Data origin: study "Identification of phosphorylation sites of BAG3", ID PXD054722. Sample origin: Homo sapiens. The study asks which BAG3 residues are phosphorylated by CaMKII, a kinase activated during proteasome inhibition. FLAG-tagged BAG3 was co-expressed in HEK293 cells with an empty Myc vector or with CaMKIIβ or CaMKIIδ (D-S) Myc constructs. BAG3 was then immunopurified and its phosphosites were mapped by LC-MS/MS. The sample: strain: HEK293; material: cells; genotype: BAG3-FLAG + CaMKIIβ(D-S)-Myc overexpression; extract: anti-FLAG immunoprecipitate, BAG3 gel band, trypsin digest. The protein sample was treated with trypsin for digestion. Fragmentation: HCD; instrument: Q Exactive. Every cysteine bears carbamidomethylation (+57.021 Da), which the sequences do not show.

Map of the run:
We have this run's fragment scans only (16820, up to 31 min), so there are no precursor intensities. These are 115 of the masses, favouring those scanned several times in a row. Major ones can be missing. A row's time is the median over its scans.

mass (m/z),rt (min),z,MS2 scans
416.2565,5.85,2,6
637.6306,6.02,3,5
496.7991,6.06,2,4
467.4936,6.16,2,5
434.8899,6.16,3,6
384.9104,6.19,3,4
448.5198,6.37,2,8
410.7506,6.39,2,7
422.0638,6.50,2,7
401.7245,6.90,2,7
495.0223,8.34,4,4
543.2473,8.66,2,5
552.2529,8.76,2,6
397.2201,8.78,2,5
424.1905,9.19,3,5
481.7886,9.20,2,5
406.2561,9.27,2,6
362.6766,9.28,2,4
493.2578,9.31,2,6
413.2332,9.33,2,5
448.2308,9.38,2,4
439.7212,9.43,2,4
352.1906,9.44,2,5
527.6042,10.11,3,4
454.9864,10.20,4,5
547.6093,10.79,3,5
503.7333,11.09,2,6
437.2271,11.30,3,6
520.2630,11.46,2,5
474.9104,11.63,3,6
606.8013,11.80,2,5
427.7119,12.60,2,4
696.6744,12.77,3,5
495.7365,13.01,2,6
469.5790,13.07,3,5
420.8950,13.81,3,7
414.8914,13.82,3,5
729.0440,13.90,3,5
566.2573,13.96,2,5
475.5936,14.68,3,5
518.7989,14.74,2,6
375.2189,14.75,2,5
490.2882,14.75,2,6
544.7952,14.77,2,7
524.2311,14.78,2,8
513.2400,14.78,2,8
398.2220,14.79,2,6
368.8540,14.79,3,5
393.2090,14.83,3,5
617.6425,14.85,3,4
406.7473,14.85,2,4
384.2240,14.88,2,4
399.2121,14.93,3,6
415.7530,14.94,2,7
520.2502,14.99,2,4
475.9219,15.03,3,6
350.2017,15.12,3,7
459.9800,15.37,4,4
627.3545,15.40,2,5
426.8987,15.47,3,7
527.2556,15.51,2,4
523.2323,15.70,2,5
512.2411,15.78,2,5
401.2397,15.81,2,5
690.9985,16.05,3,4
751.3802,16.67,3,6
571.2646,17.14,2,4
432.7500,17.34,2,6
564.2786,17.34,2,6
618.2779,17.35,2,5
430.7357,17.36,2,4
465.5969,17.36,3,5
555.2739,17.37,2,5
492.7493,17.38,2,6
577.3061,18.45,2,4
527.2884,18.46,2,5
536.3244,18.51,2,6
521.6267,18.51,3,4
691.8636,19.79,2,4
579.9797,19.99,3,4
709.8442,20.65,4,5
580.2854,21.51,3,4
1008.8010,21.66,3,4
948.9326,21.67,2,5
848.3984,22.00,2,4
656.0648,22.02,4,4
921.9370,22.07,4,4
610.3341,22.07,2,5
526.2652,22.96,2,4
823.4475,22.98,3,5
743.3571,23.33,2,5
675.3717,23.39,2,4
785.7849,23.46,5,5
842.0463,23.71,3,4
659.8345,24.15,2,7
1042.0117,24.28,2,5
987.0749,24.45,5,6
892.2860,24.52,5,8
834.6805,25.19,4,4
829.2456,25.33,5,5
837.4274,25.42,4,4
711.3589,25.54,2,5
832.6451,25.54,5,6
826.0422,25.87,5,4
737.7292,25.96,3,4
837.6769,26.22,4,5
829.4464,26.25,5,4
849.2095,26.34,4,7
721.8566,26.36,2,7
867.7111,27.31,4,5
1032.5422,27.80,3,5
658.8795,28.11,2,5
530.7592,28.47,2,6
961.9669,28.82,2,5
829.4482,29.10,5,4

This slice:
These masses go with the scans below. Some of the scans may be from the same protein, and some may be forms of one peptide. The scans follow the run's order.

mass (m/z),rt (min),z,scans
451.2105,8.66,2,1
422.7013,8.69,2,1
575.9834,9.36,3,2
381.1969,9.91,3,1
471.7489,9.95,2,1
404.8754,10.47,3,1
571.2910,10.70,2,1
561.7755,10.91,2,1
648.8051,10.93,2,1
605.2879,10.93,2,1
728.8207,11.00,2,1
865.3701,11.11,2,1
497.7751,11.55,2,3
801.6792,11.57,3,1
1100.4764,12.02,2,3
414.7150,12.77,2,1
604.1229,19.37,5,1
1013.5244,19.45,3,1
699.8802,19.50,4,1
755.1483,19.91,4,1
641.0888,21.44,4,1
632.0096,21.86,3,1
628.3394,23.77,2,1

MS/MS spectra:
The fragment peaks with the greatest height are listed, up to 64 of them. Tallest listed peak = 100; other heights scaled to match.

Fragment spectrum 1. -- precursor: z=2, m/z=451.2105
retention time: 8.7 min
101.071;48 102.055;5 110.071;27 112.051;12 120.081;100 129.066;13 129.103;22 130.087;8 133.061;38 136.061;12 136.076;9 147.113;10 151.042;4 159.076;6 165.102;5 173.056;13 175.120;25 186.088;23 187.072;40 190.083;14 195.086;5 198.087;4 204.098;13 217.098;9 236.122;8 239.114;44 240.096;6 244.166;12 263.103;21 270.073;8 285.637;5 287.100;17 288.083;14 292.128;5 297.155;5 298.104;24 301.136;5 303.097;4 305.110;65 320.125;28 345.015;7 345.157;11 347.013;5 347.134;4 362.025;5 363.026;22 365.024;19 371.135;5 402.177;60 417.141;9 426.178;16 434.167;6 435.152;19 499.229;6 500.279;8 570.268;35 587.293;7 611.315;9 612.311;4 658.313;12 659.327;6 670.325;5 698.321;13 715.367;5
Ions assigned: 101.071: Q immonium | 110.071: H immonium | 136.076: Y immonium | 186.088: y2-H2O | 187.072: y2-NH3 | 204.098: y2 | 239.114: b2 | 285.637: b5 2+ | 297.155: int. PAQ | 402.177: b3 | 499.229: b4 | 570.268: b5 | 698.321: b6
Shortlist:
1. THYPAQQG (0.98)
Source protein: BAG family molecular chaperone regulator 3 (BAG3, O95817)

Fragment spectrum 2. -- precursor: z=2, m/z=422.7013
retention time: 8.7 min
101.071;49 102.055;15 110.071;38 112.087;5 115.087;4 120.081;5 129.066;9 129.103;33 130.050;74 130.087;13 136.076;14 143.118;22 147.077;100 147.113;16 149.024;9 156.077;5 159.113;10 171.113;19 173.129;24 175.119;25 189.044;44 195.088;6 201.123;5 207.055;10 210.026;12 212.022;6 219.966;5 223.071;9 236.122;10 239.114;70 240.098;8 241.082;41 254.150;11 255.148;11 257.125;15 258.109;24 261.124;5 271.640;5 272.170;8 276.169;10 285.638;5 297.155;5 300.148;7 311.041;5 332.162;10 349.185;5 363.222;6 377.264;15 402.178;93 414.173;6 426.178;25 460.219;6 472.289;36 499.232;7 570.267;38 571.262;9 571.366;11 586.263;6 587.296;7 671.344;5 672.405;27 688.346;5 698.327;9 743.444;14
Compared with scan 1, this peptide measures about 57.02 Da lighter. Shared peaks include that scan's b2, b3, b4, b5, b5 2+ and b6. Shifted by that mass: that scan's y2 to 147.077 (y1 here).
Ions assigned: 101.071: Q immonium | 110.071: H immonium | 129.066: y1-H2O | 130.050: y1-NH3 | 136.076: Y immonium | 147.077: y1 | 239.114: b2 | 257.125: y2-H2O | 258.109: y2-NH3 | 261.124: int. YP | 285.638: b5 2+ | 297.155: int. PAQ | 332.162: int. YPA | 402.178: b3 | 460.219: int. YPAQ | 499.232: b4 | 570.267: b5 | 698.327: b6
Shortlist:
1. THYPAQQ (0.95)
Source protein: BAG family molecular chaperone regulator 3 (BAG3, O95817)

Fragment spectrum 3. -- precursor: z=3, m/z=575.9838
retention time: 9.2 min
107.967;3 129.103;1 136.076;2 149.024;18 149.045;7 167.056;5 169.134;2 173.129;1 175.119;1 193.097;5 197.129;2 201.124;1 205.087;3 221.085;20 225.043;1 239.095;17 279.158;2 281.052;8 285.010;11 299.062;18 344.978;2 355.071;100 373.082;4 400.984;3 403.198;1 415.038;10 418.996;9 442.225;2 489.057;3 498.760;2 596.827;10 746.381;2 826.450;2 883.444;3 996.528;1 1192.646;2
Ions assigned: 136.076: Y immonium | 175.119: y1 | 193.097: a2 | 403.198: b4-H2O | 442.225: y7 2+ | 498.760: y8 2+ | 596.827: y10 2+ | 746.381: y6 | 826.450: y14-NH3 2+ | 883.444: y7 | 996.528: y8 | 1192.646: y10
Shortlist:
1. GYISIPVIHEQNVTR (0.90)
Source protein: BAG family molecular chaperone regulator 3 (BAG3, O95817)

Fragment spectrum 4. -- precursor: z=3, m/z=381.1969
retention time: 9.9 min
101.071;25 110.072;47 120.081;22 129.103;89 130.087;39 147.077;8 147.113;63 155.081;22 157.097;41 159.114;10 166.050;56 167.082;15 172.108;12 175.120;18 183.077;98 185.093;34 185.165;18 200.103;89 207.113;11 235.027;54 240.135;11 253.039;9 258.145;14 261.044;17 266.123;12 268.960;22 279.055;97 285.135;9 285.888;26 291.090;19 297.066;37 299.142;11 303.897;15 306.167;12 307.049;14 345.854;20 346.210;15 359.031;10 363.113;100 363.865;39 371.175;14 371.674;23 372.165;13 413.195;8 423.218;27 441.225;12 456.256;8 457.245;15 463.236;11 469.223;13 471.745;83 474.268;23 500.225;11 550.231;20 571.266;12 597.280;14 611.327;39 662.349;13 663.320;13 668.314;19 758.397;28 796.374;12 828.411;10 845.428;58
Ions assigned: 101.071: Q immonium | 110.072: H immonium | 120.081: F immonium | 129.103: y1-H2O | 130.087: y1-NH3 | 147.113: y1 | 157.097: int. PS-CO | 167.082: int. PS-H2O | 172.108: a2 | 183.077: b2-NH3 | 185.093: int. PS | 200.103: b2 | 258.145: y2-NH3 | 266.123: int. HQ | 285.135: int. FH | 306.167: y5 2+ | 346.210: y3 | 372.165: int. SFH | 413.195: int. FHQ | 423.218: y7 2+ | 456.256: y4-H2O | 457.245: y4-NH3 | 469.223: int. PSFH | 471.745: y8 2+ | 474.268: y4 | 500.225: int. SFHQ | 597.280: int. PSFHQ | 611.327: y5 | 668.314: b6 | 758.397: y6 | 796.374: b7 | 845.428: y7
Shortlist:
1. AQPSFHQAQK (0.99)
Source protein: BAG family molecular chaperone regulator 3 (BAG3, O95817)

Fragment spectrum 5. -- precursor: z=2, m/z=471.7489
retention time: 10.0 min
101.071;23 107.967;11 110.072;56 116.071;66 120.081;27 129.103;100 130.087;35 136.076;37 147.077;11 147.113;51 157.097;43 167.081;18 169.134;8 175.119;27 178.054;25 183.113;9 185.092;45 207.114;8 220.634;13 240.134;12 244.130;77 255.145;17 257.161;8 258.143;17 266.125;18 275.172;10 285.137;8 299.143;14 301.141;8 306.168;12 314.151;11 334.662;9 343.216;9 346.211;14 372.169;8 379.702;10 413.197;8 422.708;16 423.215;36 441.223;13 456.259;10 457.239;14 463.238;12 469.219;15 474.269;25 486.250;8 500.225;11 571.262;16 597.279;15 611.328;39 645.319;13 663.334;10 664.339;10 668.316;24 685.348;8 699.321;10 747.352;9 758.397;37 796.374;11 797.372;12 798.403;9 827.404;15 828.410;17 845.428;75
Relative to scan 4, the neutral mass is about 199.09 Da lighter. Recurring here: scan 4's y1, y3, y4, y5, y5 2+, y6, y7 and y7 2+. Shifted by that mass: scan 4's b6 to 469.219 (b4 here), b7 to 597.279 (b5 here).
Ions assigned: 101.071: Q immonium | 110.072: H immonium | 120.081: F immonium | 129.103: y1-H2O | 130.087: y1-NH3 | 147.113: y1 | 157.097: a2 | 167.081: b2-H2O | 185.092: b2 | 257.161: y2-H2O | 258.143: y2-NH3 | 266.125: int. HQ | 275.172: y2 | 285.137: int. FH | 299.143: b5 2+ | 306.168: y5 2+ | 314.151: b3-H2O | 334.662: b6 2+ | 346.211: y3 | 372.169: int. SFH | 379.702: y6 2+ | 413.197: int. FHQ | 423.215: y7 2+ | 441.223: a4 | 456.259: y4-H2O | 457.239: y4-NH3 | 469.219: b4 | 474.269: y4 | 500.225: int. SFHQ | 597.279: b5 | 611.328: y5 | 668.316: b6 | 758.397: y6 | 796.374: b7 | 845.428: y7
Shortlist:
1. PSFHQAQK (0.90)
Source protein: BAG family molecular chaperone regulator 3 (BAG3, O95817)

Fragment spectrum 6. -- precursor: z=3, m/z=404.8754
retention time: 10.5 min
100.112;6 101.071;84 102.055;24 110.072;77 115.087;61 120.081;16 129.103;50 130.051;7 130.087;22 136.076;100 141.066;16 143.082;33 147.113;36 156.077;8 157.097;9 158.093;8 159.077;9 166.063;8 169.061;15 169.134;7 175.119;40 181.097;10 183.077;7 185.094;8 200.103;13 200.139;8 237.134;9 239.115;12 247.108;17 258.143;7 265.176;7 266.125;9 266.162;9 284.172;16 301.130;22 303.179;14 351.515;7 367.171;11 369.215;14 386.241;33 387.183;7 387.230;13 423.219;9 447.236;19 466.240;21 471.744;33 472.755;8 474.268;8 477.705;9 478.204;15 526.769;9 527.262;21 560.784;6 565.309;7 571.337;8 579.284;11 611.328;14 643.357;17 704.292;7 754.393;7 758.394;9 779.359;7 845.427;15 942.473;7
Against scan 4, the neutral mass is about 71.04 Da heavier. Shared peaks include scan 4's y1, y4, y5, y6, y7, y7 2+ and y8 2+.
Ions assigned: 101.071: Q immonium | 110.072: H immonium | 115.087: a2 | 120.081: F immonium | 129.103: y1-H2O | 130.087: y1-NH3 | 143.082: b2 | 147.113: y1 | 258.143: y2-NH3 | 423.219: y7 2+ | 471.744: y8 2+ | 474.268: y4 | 526.769: y9-H2O 2+ | 527.262: y9-NH3 2+ | 611.328: y5 | 758.394: y6 | 845.427: y7 | 942.473: y8
Shortlist:
1. AAQPSFHQAQK (0.99)
Source protein: BAG family molecular chaperone regulator 3 (BAG3, O95817)

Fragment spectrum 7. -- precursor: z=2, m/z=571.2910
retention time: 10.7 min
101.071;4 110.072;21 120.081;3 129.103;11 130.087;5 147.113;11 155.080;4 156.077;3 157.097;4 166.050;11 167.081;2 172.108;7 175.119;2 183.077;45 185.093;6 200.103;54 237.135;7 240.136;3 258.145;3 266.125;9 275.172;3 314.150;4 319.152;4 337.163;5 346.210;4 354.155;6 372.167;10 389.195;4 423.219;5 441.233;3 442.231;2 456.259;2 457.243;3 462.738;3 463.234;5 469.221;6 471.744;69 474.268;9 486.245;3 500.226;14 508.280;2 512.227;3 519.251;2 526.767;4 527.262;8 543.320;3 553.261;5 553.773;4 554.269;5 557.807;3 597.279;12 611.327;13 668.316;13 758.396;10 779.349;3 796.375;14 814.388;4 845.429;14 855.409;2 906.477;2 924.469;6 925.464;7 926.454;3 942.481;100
The same neutral mass as scan 4, in a different charge state. Recurring here: that scan's y1, y3, y4, y5, y6, y7, y7 2+ and y8 2+.
Ions assigned: 101.071: Q immonium | 110.072: H immonium | 120.081: F immonium | 129.103: y1-H2O | 130.087: y1-NH3 | 147.113: y1 | 157.097: int. PS-CO | 167.081: int. PS-H2O | 172.108: a2 | 183.077: b2-NH3 | 185.093: int. PS | 200.103: b2 | 258.145: y2-NH3 | 266.125: int. HQ | 275.172: y2 | 337.163: int. HQA | 346.210: y3 | 354.155: int. SFH-H2O | 372.167: int. SFH | 423.219: y7 2+ | 456.259: y4-H2O | 457.243: y4-NH3 | 462.738: y8-H2O 2+ | 463.234: y8-NH3 2+ | 469.221: int. PSFH | 471.744: y8 2+ | 474.268: y4 | 500.226: int. SFHQ | 526.767: y9-H2O 2+ | 527.262: y9-NH3 2+ | 597.279: int. PSFHQ | 611.327: y5 | 668.316: b6 | 758.396: y6 | 779.349: b7-NH3 | 796.375: b7 | 845.429: y7 | 924.469: y8-H2O | 942.481: y8
Shortlist:
1. AQPSFHQAQK (0.99)
Source protein: BAG family molecular chaperone regulator 3 (BAG3, O95817)

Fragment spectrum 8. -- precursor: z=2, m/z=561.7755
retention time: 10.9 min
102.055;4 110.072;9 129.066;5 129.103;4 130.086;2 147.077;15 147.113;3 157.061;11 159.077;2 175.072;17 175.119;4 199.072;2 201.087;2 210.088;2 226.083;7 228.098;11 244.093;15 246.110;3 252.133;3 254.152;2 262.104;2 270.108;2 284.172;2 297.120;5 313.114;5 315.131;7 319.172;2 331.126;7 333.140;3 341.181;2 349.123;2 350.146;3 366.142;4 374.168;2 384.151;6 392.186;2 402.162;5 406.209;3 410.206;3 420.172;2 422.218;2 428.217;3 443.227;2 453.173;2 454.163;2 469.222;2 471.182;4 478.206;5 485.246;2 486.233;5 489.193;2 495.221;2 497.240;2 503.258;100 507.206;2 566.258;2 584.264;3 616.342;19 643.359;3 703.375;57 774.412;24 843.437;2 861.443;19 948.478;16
Ions assigned: 147.077: a2 | 157.061: b2-H2O | 159.077: int. SA | 175.072: b2 | 175.119: y1 | 228.098: int. SSA-H2O | 244.093: b3-H2O | 246.110: int. SSA | 262.104: b3 | 319.172: y3 | 331.126: b4-H2O | 333.140: int. SSSA | 402.162: b5-H2O | 406.209: y4 | 420.172: b5 | 422.218: y9-H2O 2+ | 485.246: y5-H2O | 486.233: y5-NH3 | 489.193: b6-H2O | 503.258: y5 | 507.206: b6 | 616.342: y6 | 703.375: y7 | 774.412: y8 | 843.437: y9-H2O | 861.443: y9 | 948.478: y10
Shortlist:
1. SSSSASLPSSGR (0.99)
Source protein: BAG family molecular chaperone regulator 3 (BAG3, O95817)

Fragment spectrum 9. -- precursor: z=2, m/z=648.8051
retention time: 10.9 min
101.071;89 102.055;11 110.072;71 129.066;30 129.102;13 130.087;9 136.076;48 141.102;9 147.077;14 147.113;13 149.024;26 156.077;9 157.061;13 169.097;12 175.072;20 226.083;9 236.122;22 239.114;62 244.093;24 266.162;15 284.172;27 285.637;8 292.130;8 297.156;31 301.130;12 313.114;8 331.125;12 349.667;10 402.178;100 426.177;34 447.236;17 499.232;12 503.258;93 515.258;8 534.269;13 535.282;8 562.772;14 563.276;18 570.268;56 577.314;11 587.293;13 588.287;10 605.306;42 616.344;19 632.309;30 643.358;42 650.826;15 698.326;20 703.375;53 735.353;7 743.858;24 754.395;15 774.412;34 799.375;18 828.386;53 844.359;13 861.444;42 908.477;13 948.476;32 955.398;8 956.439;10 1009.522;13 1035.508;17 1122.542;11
Compared with scan 8, the neutral mass is about 174.06 Da heavier. Recurring here: scan 8's b2, y5, y6, y7, y8, y9 and y10.
Ions assigned: 147.077: a2 | 157.061: b2-H2O | 175.072: b2 | 244.093: b3-H2O | 331.125: b4-H2O | 503.258: y5 | 616.344: y6 | 703.375: y7 | 774.412: y8 | 861.444: y9 | 948.476: y10 | 1035.508: y11 | 1122.542: y12
Shortlist:
1. SSSSSSASLPSSGR (0.99)
Source protein: BAG family molecular chaperone regulator 3 (BAG3, O95817)

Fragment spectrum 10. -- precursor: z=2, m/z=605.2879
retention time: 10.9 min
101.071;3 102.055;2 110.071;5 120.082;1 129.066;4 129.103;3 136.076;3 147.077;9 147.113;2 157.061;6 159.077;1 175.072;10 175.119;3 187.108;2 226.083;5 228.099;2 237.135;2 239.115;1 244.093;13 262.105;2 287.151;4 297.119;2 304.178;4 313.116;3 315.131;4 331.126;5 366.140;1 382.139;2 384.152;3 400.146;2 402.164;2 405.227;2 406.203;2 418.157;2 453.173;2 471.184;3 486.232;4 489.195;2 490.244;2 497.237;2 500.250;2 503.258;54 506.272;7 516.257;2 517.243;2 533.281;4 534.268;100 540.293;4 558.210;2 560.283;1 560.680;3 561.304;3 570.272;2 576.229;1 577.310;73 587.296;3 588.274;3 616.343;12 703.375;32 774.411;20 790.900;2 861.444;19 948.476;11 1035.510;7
Relative to scan 8, this peptide measures about 87.02 Da heavier. Shared peaks include that scan's y1, y4, y5, y6, y7, y8, y9 and y10.
Ions assigned: 147.077: a2 | 157.061: b2-H2O | 159.077: int. SA | 175.072: b2 | 175.119: y1 | 244.093: b3-H2O | 262.105: b3 | 331.126: b4-H2O | 406.203: y4 | 418.157: b5-H2O | 486.232: y5-NH3 | 489.195: b6-H2O | 503.258: y5 | 576.229: b7-H2O | 616.343: y6 | 703.375: y7 | 774.411: y8 | 861.444: y9 | 948.476: y10 | 1035.510: y11
Shortlist:
1. SSSSSASLPSSGR (0.99)
Source protein: BAG family molecular chaperone regulator 3 (BAG3, O95817)

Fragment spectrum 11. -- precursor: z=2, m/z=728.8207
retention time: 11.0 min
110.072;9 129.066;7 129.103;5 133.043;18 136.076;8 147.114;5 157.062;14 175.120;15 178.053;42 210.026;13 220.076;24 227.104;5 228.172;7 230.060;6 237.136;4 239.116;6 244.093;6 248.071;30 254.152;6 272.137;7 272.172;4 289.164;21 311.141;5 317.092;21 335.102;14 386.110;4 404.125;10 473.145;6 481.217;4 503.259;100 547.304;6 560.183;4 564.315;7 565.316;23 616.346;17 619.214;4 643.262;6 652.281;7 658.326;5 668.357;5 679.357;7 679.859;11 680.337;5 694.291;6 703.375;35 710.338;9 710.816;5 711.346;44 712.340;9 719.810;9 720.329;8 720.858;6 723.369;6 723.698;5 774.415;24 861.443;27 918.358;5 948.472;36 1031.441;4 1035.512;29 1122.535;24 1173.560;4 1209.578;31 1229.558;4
Relative to scan 9, this peptide measures about 160.03 Da heavier. Shared peaks include that scan's y5, y6, y7, y8, y9, y10, y11 and y12. Moved by the same mass: that scan's b2 to 335.102 (b3 here).
Ions assigned: 133.043: a1 | 175.120: y1 | 220.076: a2 | 230.060: b2-H2O | 248.071: b2 | 317.092: b3-H2O | 335.102: b3 | 404.125: b4-H2O | 503.259: y5 | 616.346: y6 | 703.375: y7 | 719.810: prec-H2O 2+ | 774.415: y8 | 861.443: y9 | 948.472: y10 | 1035.512: y11 | 1122.535: y12 | 1209.578: y13
Shortlist:
1. CSSSSSSASLPSSGR (0.99)
Source protein: BAG family molecular chaperone regulator 3 (BAG3, O95817)

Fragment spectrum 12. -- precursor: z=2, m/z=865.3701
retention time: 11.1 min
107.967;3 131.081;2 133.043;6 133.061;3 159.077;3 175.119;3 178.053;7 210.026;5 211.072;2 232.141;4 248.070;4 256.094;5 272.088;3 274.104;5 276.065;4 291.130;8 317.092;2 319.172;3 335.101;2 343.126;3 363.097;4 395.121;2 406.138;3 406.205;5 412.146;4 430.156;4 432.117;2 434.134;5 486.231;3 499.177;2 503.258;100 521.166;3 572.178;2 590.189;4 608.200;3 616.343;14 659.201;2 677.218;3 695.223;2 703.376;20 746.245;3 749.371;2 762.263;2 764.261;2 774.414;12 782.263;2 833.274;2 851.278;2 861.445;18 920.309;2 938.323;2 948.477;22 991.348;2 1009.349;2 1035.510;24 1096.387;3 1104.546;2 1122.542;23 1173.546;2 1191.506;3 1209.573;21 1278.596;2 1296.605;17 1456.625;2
Compared with scan 11, this peptide measures about 273.10 Da heavier. The peaks in common include that scan's y6, y7, y8, y9, y10, y11, y12 and y13. Shifted by that mass: that scan's b2 to 521.166 (b5 here), b3 to 608.200 (b6 here).
Ions assigned: 131.081: a2 | 133.043: C(cam) immonium | 159.077: b2 | 175.119: y1 | 232.141: y2 | 248.070: int. CS | 256.094: b3-H2O | 274.104: b3 | 276.065: int. DC | 317.092: int. CSS-H2O | 319.172: y3 | 335.101: int. CSS | 363.097: int. SDC | 406.138: a4 | 406.205: y4 | 434.134: b4 | 486.231: y5-NH3 | 503.258: y5 | 521.166: b5 | 590.189: b6-H2O | 608.200: b6 | 616.343: y6 | 677.218: b7-H2O | 703.376: y7 | 764.261: b8-H2O | 774.414: y8 | 782.263: b8 | 851.278: b9-H2O | 861.445: y9 | 938.323: b10-H2O | 948.477: y10 | 1009.349: b11-H2O | 1035.510: y11 | 1096.387: b12-H2O | 1122.542: y12 | 1209.573: y13 | 1278.596: y14-H2O | 1296.605: y14 | 1456.625: y15
Shortlist:
1. ASDCSSSSSSASLPSSGR (0.99)
Source protein: BAG family molecular chaperone regulator 3 (BAG3, O95817)

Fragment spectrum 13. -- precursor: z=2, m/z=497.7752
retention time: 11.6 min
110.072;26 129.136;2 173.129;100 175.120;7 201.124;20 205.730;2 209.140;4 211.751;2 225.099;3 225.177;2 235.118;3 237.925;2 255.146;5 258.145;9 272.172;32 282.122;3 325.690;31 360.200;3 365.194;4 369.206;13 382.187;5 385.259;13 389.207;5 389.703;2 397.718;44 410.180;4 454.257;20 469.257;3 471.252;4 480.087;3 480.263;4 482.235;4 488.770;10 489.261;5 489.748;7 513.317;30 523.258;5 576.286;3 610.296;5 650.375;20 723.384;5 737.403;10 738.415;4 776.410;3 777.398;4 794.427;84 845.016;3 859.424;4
Ions assigned: 110.072: H immonium | 173.129: a2 | 175.120: y1 | 201.124: b2 | 225.099: int. SH | 255.146: y2-NH3 | 258.145: b3 | 272.172: y2 | 282.122: int. GSH | 325.690: y5 2+ | 360.200: y6-H2O 2+ | 369.206: y6 2+ | 385.259: y3 | 389.207: y7-NH3 2+ | 397.718: y7 2+ | 410.180: int. GSHQ | 454.257: y8 2+ | 482.235: b5 | 488.770: prec-H2O 2+ | 489.261: prec-NH3 2+ | 513.317: y4 | 610.296: b6 | 650.375: y5 | 723.384: b7 | 737.403: y6 | 776.410: y7-H2O | 777.398: y7-NH3 | 794.427: y7
Shortlist:
1. SLGSHQLPR (0.99)
Source protein: BAG family molecular chaperone regulator 3 (BAG3, O95817)

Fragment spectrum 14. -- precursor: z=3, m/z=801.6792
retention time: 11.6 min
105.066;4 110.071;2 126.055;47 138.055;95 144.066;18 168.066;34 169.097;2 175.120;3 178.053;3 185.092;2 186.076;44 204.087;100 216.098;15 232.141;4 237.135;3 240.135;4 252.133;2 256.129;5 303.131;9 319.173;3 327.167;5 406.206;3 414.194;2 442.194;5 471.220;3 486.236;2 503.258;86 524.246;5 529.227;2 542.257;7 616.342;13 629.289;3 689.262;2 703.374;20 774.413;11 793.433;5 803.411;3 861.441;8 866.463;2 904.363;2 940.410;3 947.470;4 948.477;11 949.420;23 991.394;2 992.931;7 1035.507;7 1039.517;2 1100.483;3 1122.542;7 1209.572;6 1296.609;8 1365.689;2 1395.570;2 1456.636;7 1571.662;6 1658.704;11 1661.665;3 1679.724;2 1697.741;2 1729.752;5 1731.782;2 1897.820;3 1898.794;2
Ions assigned: 138.055: HexNAc fragment | 144.066: HexNAc fragment | 168.066: HexNAc-2H2O | 169.097: int. PA | 175.120: y1 | 185.092: int. SP | 186.076: HexNAc-H2O | 204.087: HexNAc | 216.098: b2 | 232.141: y2 | 240.135: int. PAA | 252.133: y5 2+ | 256.129: int. SPA | 303.131: b3 | 319.173: y3 | 327.167: int. SPAA | 406.206: y4 | 442.194: int. PAASD | 471.220: b5 | 486.236: y5-NH3 | 503.258: y5 | 524.246: b6-H2O | 542.257: b6 | 616.342: y6 | 629.289: b7 | 703.374: y7 | 774.413: y8 | 861.441: y9 | 940.410: y20-H2O 2+ | 948.477: y10 | 949.420: y20 2+ | 992.931: y21 2+ | 1035.507: y11 | 1100.483: Y0 2+ | 1122.542: y12 | 1209.572: y13 | 1296.609: y14 | 1456.636: y15 | 1571.662: y16 | 1658.704: y17 | 1897.820: y20
Shortlist:
1. SQSPAASDCSSSSSSASLPSSGR + O-linked sugar of composition HexNAc1 (+203.079 Da) (site open) (0.90)
Source protein: BAG family molecular chaperone regulator 3 (BAG3, O95817)

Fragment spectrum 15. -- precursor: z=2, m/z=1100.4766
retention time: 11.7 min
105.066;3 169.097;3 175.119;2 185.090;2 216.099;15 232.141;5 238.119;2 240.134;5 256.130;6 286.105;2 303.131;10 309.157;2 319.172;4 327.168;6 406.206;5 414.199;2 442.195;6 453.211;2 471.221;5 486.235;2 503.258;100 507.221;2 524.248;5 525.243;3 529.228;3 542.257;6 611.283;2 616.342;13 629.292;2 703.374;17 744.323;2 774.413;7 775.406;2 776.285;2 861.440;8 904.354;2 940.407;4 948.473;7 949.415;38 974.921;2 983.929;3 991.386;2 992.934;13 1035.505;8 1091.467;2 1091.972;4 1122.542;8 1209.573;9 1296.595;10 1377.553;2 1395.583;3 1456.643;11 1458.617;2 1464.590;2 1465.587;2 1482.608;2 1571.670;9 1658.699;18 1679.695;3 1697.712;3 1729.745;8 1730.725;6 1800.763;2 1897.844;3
Relative to scan 12, this peptide measures about 470.21 Da heavier. The peaks in common include that scan's y8, y9, y10, y11, y12, y13, y14 and y15. Moved by the same mass: scan 12's b2 to 629.292 (b7 here), b3 to 744.323 (b8 here), b4 to 904.354 (b9 here), b5 to 991.386 (b10 here).
Ions assigned: 169.097: int. PA | 175.119: y1 | 216.099: b2 | 232.141: y2 | 238.119: int. SPA-H2O | 240.134: int. PAA | 256.130: int. SPA | 286.105: b3-NH3 | 303.131: b3 | 319.172: y3 | 327.168: int. SPAA | 406.206: y4 | 442.195: int. PAASD | 453.211: b5-H2O | 471.221: b5 | 486.235: y5-NH3 | 503.258: y5 | 524.248: b6-H2O | 542.257: b6 | 611.283: b7-H2O | 616.342: y6 | 629.292: b7 | 703.374: y7 | 744.323: b8 | 774.413: y8 | 861.440: y9 | 904.354: b9 | 940.407: y20-H2O 2+ | 948.473: y10 | 949.415: y20 2+ | 983.929: y21-H2O 2+ | 991.386: b10 | 992.934: y21 2+ | 1035.505: y11 | 1091.467: prec-H2O 2+ | 1091.972: prec-NH3 2+ | 1122.542: y12 | 1209.573: y13 | 1296.595: y14 | 1456.643: y15 | 1571.670: y16 | 1658.699: y17 | 1679.695: b18-H2O | 1697.712: b18 | 1729.745: y18 | 1800.763: y19 | 1897.844: y20
Shortlist:
1. SQSPAASDCSSSSSSASLPSSGR (0.99)
Source protein: BAG family molecular chaperone regulator 3 (BAG3, O95817)

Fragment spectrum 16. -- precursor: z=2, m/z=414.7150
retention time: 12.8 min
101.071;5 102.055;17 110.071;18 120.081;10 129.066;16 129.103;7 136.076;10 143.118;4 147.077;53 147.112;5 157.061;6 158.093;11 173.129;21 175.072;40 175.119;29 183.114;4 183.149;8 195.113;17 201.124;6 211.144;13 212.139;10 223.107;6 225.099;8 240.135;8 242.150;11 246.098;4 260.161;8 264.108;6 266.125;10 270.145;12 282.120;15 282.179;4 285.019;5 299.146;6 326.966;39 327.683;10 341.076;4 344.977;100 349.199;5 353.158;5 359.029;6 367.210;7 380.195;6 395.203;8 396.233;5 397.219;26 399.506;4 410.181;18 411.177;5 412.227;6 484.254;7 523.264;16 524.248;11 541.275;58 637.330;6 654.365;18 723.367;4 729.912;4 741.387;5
Ions assigned: 101.071: Q immonium | 110.071: H immonium | 147.077: a2 | 157.061: b2-H2O | 175.072: b2 | 242.150: y2-H2O | 260.161: y2 | 264.108: int. GSH-H2O | 270.145: b3-H2O | 282.120: int. GSH | 327.683: y6 2+ | 353.158: int. SHQ | 380.195: y3-NH3 | 395.203: int. LGSH | 397.219: y3 | 410.181: int. GSHQ | 484.254: y4 | 523.264: y5-H2O | 524.248: y5-NH3 | 541.275: y5 | 637.330: y6-NH3 | 654.365: y6 | 741.387: y7
Shortlist:
1. SSLGSHQL (0.99)
Source protein: BAG family molecular chaperone regulator 3 (BAG3, O95817)

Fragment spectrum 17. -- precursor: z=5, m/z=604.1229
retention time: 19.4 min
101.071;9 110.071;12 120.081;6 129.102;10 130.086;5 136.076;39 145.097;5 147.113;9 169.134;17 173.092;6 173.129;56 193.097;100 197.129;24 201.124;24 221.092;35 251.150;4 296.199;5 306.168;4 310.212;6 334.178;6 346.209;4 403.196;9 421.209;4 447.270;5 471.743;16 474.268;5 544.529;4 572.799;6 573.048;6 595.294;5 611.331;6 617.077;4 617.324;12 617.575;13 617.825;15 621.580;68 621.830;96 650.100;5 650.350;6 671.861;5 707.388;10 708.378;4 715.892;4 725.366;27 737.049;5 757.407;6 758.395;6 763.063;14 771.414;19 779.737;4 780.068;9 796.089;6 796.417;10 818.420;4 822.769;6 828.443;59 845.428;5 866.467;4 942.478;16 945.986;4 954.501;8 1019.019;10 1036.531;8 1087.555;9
Against scan 6, this peptide measures about 1803.97 Da heavier. Shared peaks include that scan's y1, y4, y5, y6, y7, y8 and y8 2+.
Ions assigned: 101.071: Q immonium | 110.071: H immonium | 120.081: F immonium | 129.102: y1-H2O | 130.086: y1-NH3 | 136.076: Y immonium | 147.113: y1 | 169.134: int. PV-CO | 173.129: int. IS-CO | 193.097: a2 | 197.129: int. PV | 201.124: int. IS | 221.092: b2 | 251.150: int. IH | 306.168: y5 2+ | 310.212: int. IPV | 334.178: b3 | 346.209: y3 | 403.196: b4-H2O | 421.209: b4 | 447.270: int. PVIH | 471.743: y8 2+ | 474.268: y4 | 611.331: y5 | 725.366: y19 3+ | 758.395: y6 | 763.063: y20 3+ | 796.089: y21 3+ | 796.417: y21 3+ isotope | 828.443: y22 3+ | 845.428: y7 | 942.478: y8 | 945.986: y17-NH3 2+ | 954.501: y17 2+ | 1019.019: y18 2+ | 1087.555: y19 2+
Shortlist:
1. GYISIPVIHEQNVTRPAAQPSFHQAQK (0.99)
Source protein: BAG family molecular chaperone regulator 3 (BAG3, O95817)

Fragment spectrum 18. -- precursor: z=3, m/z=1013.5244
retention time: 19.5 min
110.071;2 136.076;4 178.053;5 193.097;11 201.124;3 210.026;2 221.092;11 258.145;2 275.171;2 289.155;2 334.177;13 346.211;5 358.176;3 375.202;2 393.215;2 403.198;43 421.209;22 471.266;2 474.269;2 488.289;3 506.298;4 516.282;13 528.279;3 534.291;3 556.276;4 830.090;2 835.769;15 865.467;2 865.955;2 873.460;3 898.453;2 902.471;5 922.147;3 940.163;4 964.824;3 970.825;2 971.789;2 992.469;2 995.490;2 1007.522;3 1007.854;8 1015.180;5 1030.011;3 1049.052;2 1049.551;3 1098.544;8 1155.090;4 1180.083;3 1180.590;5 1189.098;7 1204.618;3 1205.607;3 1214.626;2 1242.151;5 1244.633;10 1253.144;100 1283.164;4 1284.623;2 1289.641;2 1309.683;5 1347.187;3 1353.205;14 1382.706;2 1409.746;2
Compared with scan 17, the neutral mass is about 21.97 Da heavier. Shared peaks include scan 17's b2, b3, b4, y3 and y4. Moved by the same mass, divided by the ion's charge: scan 17's y18 2+ to 1030.011, y19 2+ to 1098.544.
Ions assigned: 110.071: H immonium | 136.076: Y immonium | 193.097: a2 | 201.124: int. IS | 221.092: b2 | 258.145: y2-NH3 | 275.171: y2 | 334.177: b3 | 346.211: y3 | 393.215: a4 | 403.198: b4-H2O | 421.209: b4 | 471.266: int. NVTR | 474.269: y4 | 506.298: a5 | 516.282: b5-H2O | 534.291: b5 | 865.467: b15 2+ | 902.471: y24 3+ | 940.163: y25 3+ | 1007.522: prec-H2O 3+ | 1007.854: prec-NH3 3+ | 1030.011: y18 2+ | 1049.052: b19 2+ | 1049.551: b19 2+ isotope | 1098.544: y19 2+ | 1155.090: y20 2+ | 1204.618: y21 2+ | 1205.607: b22-H2O 2+ | 1214.626: b22 2+ | 1244.633: y22-NH3 2+ | 1253.144: y22 2+ | 1283.164: b23 2+ | 1309.683: y12 | 1347.187: b24 2+ | 1353.205: y24 2+ | 1382.706: b25 2+ | 1409.746: y25 2+
Shortlist:
1. GYISIPVIHEQNVTRPAAQPSFHQAQK plus a sodium ion in place of a proton (+21.982 Da), site not determined (0.90)
Source protein: BAG family molecular chaperone regulator 3 (BAG3, O95817)

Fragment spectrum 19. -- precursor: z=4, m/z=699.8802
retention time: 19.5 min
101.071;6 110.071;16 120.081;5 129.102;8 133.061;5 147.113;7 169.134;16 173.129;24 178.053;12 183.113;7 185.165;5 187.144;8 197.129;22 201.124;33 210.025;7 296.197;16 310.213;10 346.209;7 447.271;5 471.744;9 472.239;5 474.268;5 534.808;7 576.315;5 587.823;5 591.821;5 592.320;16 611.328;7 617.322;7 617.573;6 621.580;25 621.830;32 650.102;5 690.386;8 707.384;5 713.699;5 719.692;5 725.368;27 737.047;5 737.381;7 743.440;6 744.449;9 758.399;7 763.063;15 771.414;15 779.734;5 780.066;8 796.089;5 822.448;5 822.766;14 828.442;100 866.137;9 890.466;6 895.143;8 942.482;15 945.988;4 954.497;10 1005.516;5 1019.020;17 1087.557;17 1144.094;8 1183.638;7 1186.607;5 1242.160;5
Against scan 17, this peptide measures about 220.09 Da lighter. The peaks in common include scan 17's y8 2+, y17 2+, y18 2+, y19 2+, y19 3+, y20 3+, y21 3+ and y22 3+. Moved by the same mass: that scan's b4 to 201.124 (b2 here).
Ions assigned: 101.071: Q immonium | 110.071: H immonium | 120.081: F immonium | 129.102: y1-H2O | 147.113: y1 | 169.134: int. PV-CO | 173.129: a2 | 183.113: b2-H2O | 197.129: int. PV | 201.124: b2 | 296.197: b3-H2O | 310.213: int. IPV | 346.209: y3 | 447.271: int. PVIH | 471.744: y8 2+ | 474.268: y4 | 576.315: int. PVIHE | 611.328: y5 | 621.580: y22 4+ | 621.830: y22 4+ isotope | 725.368: y19 3+ | 758.399: y6 | 763.063: y20 3+ | 796.089: y21 3+ | 828.442: y22 3+ | 866.137: y23 3+ | 890.466: y16 2+ | 895.143: y24 3+ | 942.482: y8 | 945.988: y17-NH3 2+ | 954.497: y17 2+ | 1019.020: y18 2+ | 1087.557: y19 2+ | 1144.094: y20 2+ | 1242.160: y22 2+
Shortlist:
1. ISIPVIHEQNVTRPAAQPSFHQAQK (0.99)
Source protein: BAG family molecular chaperone regulator 3 (BAG3, O95817)

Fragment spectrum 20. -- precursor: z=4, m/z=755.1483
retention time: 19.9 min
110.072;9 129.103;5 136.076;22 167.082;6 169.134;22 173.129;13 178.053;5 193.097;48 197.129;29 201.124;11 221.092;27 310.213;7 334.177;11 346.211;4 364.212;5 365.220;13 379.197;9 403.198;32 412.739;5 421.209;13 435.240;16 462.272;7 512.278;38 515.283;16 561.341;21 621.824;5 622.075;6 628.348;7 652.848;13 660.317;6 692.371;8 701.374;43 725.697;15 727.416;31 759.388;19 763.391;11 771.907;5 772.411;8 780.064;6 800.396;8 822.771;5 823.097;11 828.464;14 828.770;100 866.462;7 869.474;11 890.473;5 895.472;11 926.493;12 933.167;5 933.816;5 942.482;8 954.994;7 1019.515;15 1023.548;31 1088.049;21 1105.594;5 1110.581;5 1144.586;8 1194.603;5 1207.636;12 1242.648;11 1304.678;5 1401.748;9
Compared with scan 17, this peptide measures about 0.99 Da heavier. The peaks in common include scan 17's b2, b3, b4, y3 and y8. Shifted by that mass, divided by the ion's charge: scan 17's y17 2+ to 954.994, y18 2+ to 1019.515, y19 2+ to 1088.049, y19 3+ to 725.697, y20 3+ to 763.391.
Ions assigned: 110.072: H immonium | 129.103: y1-H2O | 136.076: Y immonium | 169.134: int. PV-CO | 173.129: int. IS-CO | 193.097: a2 | 197.129: int. PV | 201.124: int. IS | 221.092: b2 | 310.213: int. IPV | 334.177: b3 | 346.211: y3 | 403.198: b4-H2O | 421.209: b4 | 725.697: y19 3+ | 763.391: y20 3+ | 828.770: y22 3+ | 866.462: y23 3+ | 890.473: y16 2+ | 895.472: y24 3+ | 933.167: y25 3+ | 942.482: y8 | 954.994: y17 2+ | 1019.515: y18 2+ | 1088.049: y19 2+ | 1144.586: y20 2+ | 1194.603: y11-H2O | 1242.648: y22 2+
Shortlist:
1. GYISIPVIHEQ[Deamidated]NVTRPAAQPSFHQAQK (0.70)
2. GYISIPVIHEQN[Deamidated]VTRPAAQPSFHQAQK (0.10)
The peaks do not settle the modification site.
Source protein: BAG family molecular chaperone regulator 3 (BAG3, O95817)

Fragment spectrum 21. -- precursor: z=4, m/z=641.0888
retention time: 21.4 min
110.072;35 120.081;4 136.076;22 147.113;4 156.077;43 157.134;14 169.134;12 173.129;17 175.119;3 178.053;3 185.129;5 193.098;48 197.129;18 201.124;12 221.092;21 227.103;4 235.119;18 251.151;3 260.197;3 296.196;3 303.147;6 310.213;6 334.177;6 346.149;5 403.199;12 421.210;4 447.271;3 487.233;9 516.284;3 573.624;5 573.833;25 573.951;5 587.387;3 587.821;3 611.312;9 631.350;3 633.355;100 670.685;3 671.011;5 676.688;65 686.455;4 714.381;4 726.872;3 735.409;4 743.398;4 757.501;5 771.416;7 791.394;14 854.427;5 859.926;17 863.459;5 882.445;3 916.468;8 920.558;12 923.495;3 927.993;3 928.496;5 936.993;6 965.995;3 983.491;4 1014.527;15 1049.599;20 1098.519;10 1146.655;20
Relative to scan 17, the neutral mass is about 455.25 Da lighter. The peaks in common include that scan's b2, b3 and b4. Shifted by that mass, divided by the ion's charge: scan 17's y5 to 156.077 (y1 here), y6 to 303.147 (y2 here), y8 to 487.233 (y4 here), y17 2+ to 726.872 (y13 2+ here), y18 2+ to 791.394 (y14 2+ here).
Ions assigned: 110.072: H immonium | 120.081: F immonium | 136.076: Y immonium | 156.077: y1 | 169.134: int. PV-CO | 173.129: int. IS-CO | 193.098: a2 | 197.129: int. PV | 201.124: int. IS | 221.092: b2 | 251.151: int. IH | 303.147: y2 | 310.213: int. IPV | 334.177: b3 | 403.199: b4-H2O | 421.210: b4 | 447.271: int. PVIH | 487.233: y4 | 516.284: b5-H2O | 573.624: y15 3+ | 611.312: y16 3+ | 631.350: b6 | 676.688: y18 3+ | 714.381: y19 3+ | 726.872: y13 2+ | 743.398: y20 3+ | 791.394: y14 2+ | 854.427: y8 | 859.926: y15 2+ | 916.468: y16 2+ | 965.995: y17 2+ | 1014.527: y18 2+
Shortlist:
1. GYISIPVIHEQNVTRPAAQPSFH (0.99)
Source protein: BAG family molecular chaperone regulator 3 (BAG3, O95817)

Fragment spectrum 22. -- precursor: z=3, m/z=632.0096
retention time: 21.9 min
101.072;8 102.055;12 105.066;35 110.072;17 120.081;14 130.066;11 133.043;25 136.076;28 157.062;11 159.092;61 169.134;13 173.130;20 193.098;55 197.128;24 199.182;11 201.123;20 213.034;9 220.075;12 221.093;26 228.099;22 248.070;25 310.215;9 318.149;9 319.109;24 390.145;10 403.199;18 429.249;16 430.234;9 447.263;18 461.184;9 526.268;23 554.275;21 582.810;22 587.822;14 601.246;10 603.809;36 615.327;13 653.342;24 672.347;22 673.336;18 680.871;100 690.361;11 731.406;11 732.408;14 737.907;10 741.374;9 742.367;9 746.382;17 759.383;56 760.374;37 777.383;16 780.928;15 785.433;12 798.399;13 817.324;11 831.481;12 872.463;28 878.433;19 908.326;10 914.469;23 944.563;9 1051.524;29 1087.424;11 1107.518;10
Compared with scan 3, this peptide measures about 168.08 Da heavier. Moved by the same mass, divided by the ion's charge: scan 3's y6 to 914.469 (y8 here), y7 to 1051.524 (y9 here), y7 2+ to 526.268 (y9 2+ here), y8 2+ to 582.810 (y10 2+ here), y10 2+ to 680.871 (y12 2+ here).
Ions assigned: 101.072: Q immonium | 102.055: E immonium | 110.072: H immonium | 136.076: Y immonium | 193.098: a2 | 221.093: b2 | 310.215: int. IPV | 403.199: b4-H2O | 526.268: y9 2+ | 582.810: y10 2+ | 680.871: y12 2+ | 780.928: y14 2+ | 785.433: y7 | 914.469: y8 | 1051.524: y9
Shortlist:
1. GYISIPVIHEQNVTRPA (0.90)
Source protein: BAG family molecular chaperone regulator 3 (BAG3, O95817)

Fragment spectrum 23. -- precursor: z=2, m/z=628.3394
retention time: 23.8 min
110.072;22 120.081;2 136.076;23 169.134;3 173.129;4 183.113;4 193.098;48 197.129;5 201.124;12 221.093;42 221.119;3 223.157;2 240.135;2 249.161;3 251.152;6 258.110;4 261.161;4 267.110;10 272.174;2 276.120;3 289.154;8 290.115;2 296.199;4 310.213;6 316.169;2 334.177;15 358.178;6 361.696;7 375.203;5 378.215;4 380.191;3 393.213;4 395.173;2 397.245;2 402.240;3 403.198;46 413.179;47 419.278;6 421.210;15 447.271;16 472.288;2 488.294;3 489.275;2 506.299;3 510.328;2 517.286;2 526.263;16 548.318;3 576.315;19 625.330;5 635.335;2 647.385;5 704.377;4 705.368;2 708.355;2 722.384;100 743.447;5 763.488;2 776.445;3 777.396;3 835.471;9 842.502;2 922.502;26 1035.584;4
Compared with scan 3, this peptide measures about 470.27 Da lighter. Shifted by that mass, divided by the ion's charge: scan 3's y6 to 276.120 (y2 here), y7 to 413.179 (y3 here), y8 to 526.263 (y4 here), y10 to 722.384 (y6 here), y10 2+ to 361.696 (y6 2+ here).
Ions assigned: 110.072: H immonium | 136.076: Y immonium | 169.134: int. PV-CO | 173.129: int. IS-CO | 183.113: int. IS-H2O | 193.098: a2 | 197.129: int. PV | 201.124: int. IS | 221.093: b2 | 223.157: int. IH-CO | 251.152: int. IH | 258.110: y2-H2O | 267.110: int. HE | 276.120: y2 | 310.213: int. IPV | 316.169: b3-H2O | 334.177: b3 | 361.696: y6 2+ | 380.191: int. IHE | 393.213: a4 | 397.245: int. SIPV | 403.198: b4-H2O | 413.179: y3 | 421.210: b4 | 447.271: int. PVIH | 526.263: y4 | 576.315: int. PVIHE | 625.330: y5 | 704.377: y6-H2O | 722.384: y6 | 835.471: y7 | 922.502: y8 | 1035.584: y9
Shortlist:
1. GYISIPVIHEQ (0.99)
Source protein: BAG family molecular chaperone regulator 3 (BAG3, O95817)

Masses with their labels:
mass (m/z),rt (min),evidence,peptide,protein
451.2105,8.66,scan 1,THYPAQQG,BAG3
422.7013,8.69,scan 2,THYPAQQ,BAG3
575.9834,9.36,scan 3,GYISIPVIHEQNVTR,BAG3
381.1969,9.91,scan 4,AQPSFHQAQK,BAG3
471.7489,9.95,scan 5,PSFHQAQK,BAG3
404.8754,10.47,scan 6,AAQPSFHQAQK,BAG3
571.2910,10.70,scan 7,AQPSFHQAQK,BAG3
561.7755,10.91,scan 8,SSSSASLPSSGR,BAG3
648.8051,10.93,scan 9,SSSSSSASLPSSGR,BAG3
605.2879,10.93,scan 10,SSSSSASLPSSGR,BAG3
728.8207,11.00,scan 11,CSSSSSSASLPSSGR,BAG3
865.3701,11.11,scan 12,ASDCSSSSSSASLPSSGR,BAG3
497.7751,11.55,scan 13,SLGSHQLPR,BAG3
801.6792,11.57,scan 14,"SQSPAASDCSSSSSSASLPSSGR, carrying O-linked sugar of composition HexNAc1 (+203.079 Da) at an undetermined site",BAG3
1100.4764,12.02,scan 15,SQSPAASDCSSSSSSASLPSSGR,BAG3
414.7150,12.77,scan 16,SSLGSHQL,BAG3
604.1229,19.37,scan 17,GYISIPVIHEQNVTRPAAQPSFHQAQK,BAG3
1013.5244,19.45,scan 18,GYISIPVIHEQNVTRPAAQPSFHQAQK + a sodium ion in place of a proton (+21.982 Da) (site open),BAG3
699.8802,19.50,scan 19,ISIPVIHEQNVTRPAAQPSFHQAQK,BAG3
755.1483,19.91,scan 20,GYISIPVIHEQ[Deamidated]NVTRPAAQPSFHQAQK (site uncertain),BAG3
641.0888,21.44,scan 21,GYISIPVIHEQNVTRPAAQPSFH,BAG3
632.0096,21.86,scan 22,GYISIPVIHEQNVTRPA,BAG3
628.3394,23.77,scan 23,GYISIPVIHEQ,BAG3

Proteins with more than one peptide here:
- Scans 1, 2, 3, 4, 5, 6, 7, 8, 9, 10, 11, 12, 13, 14, 15, 16, 17, 18, 19, 20, 21, 22 and 23: 19 peptides of BAG family molecular chaperone regulator 3 (BAG3, O95817). These scans cover residues 171-238 of its 575 residues.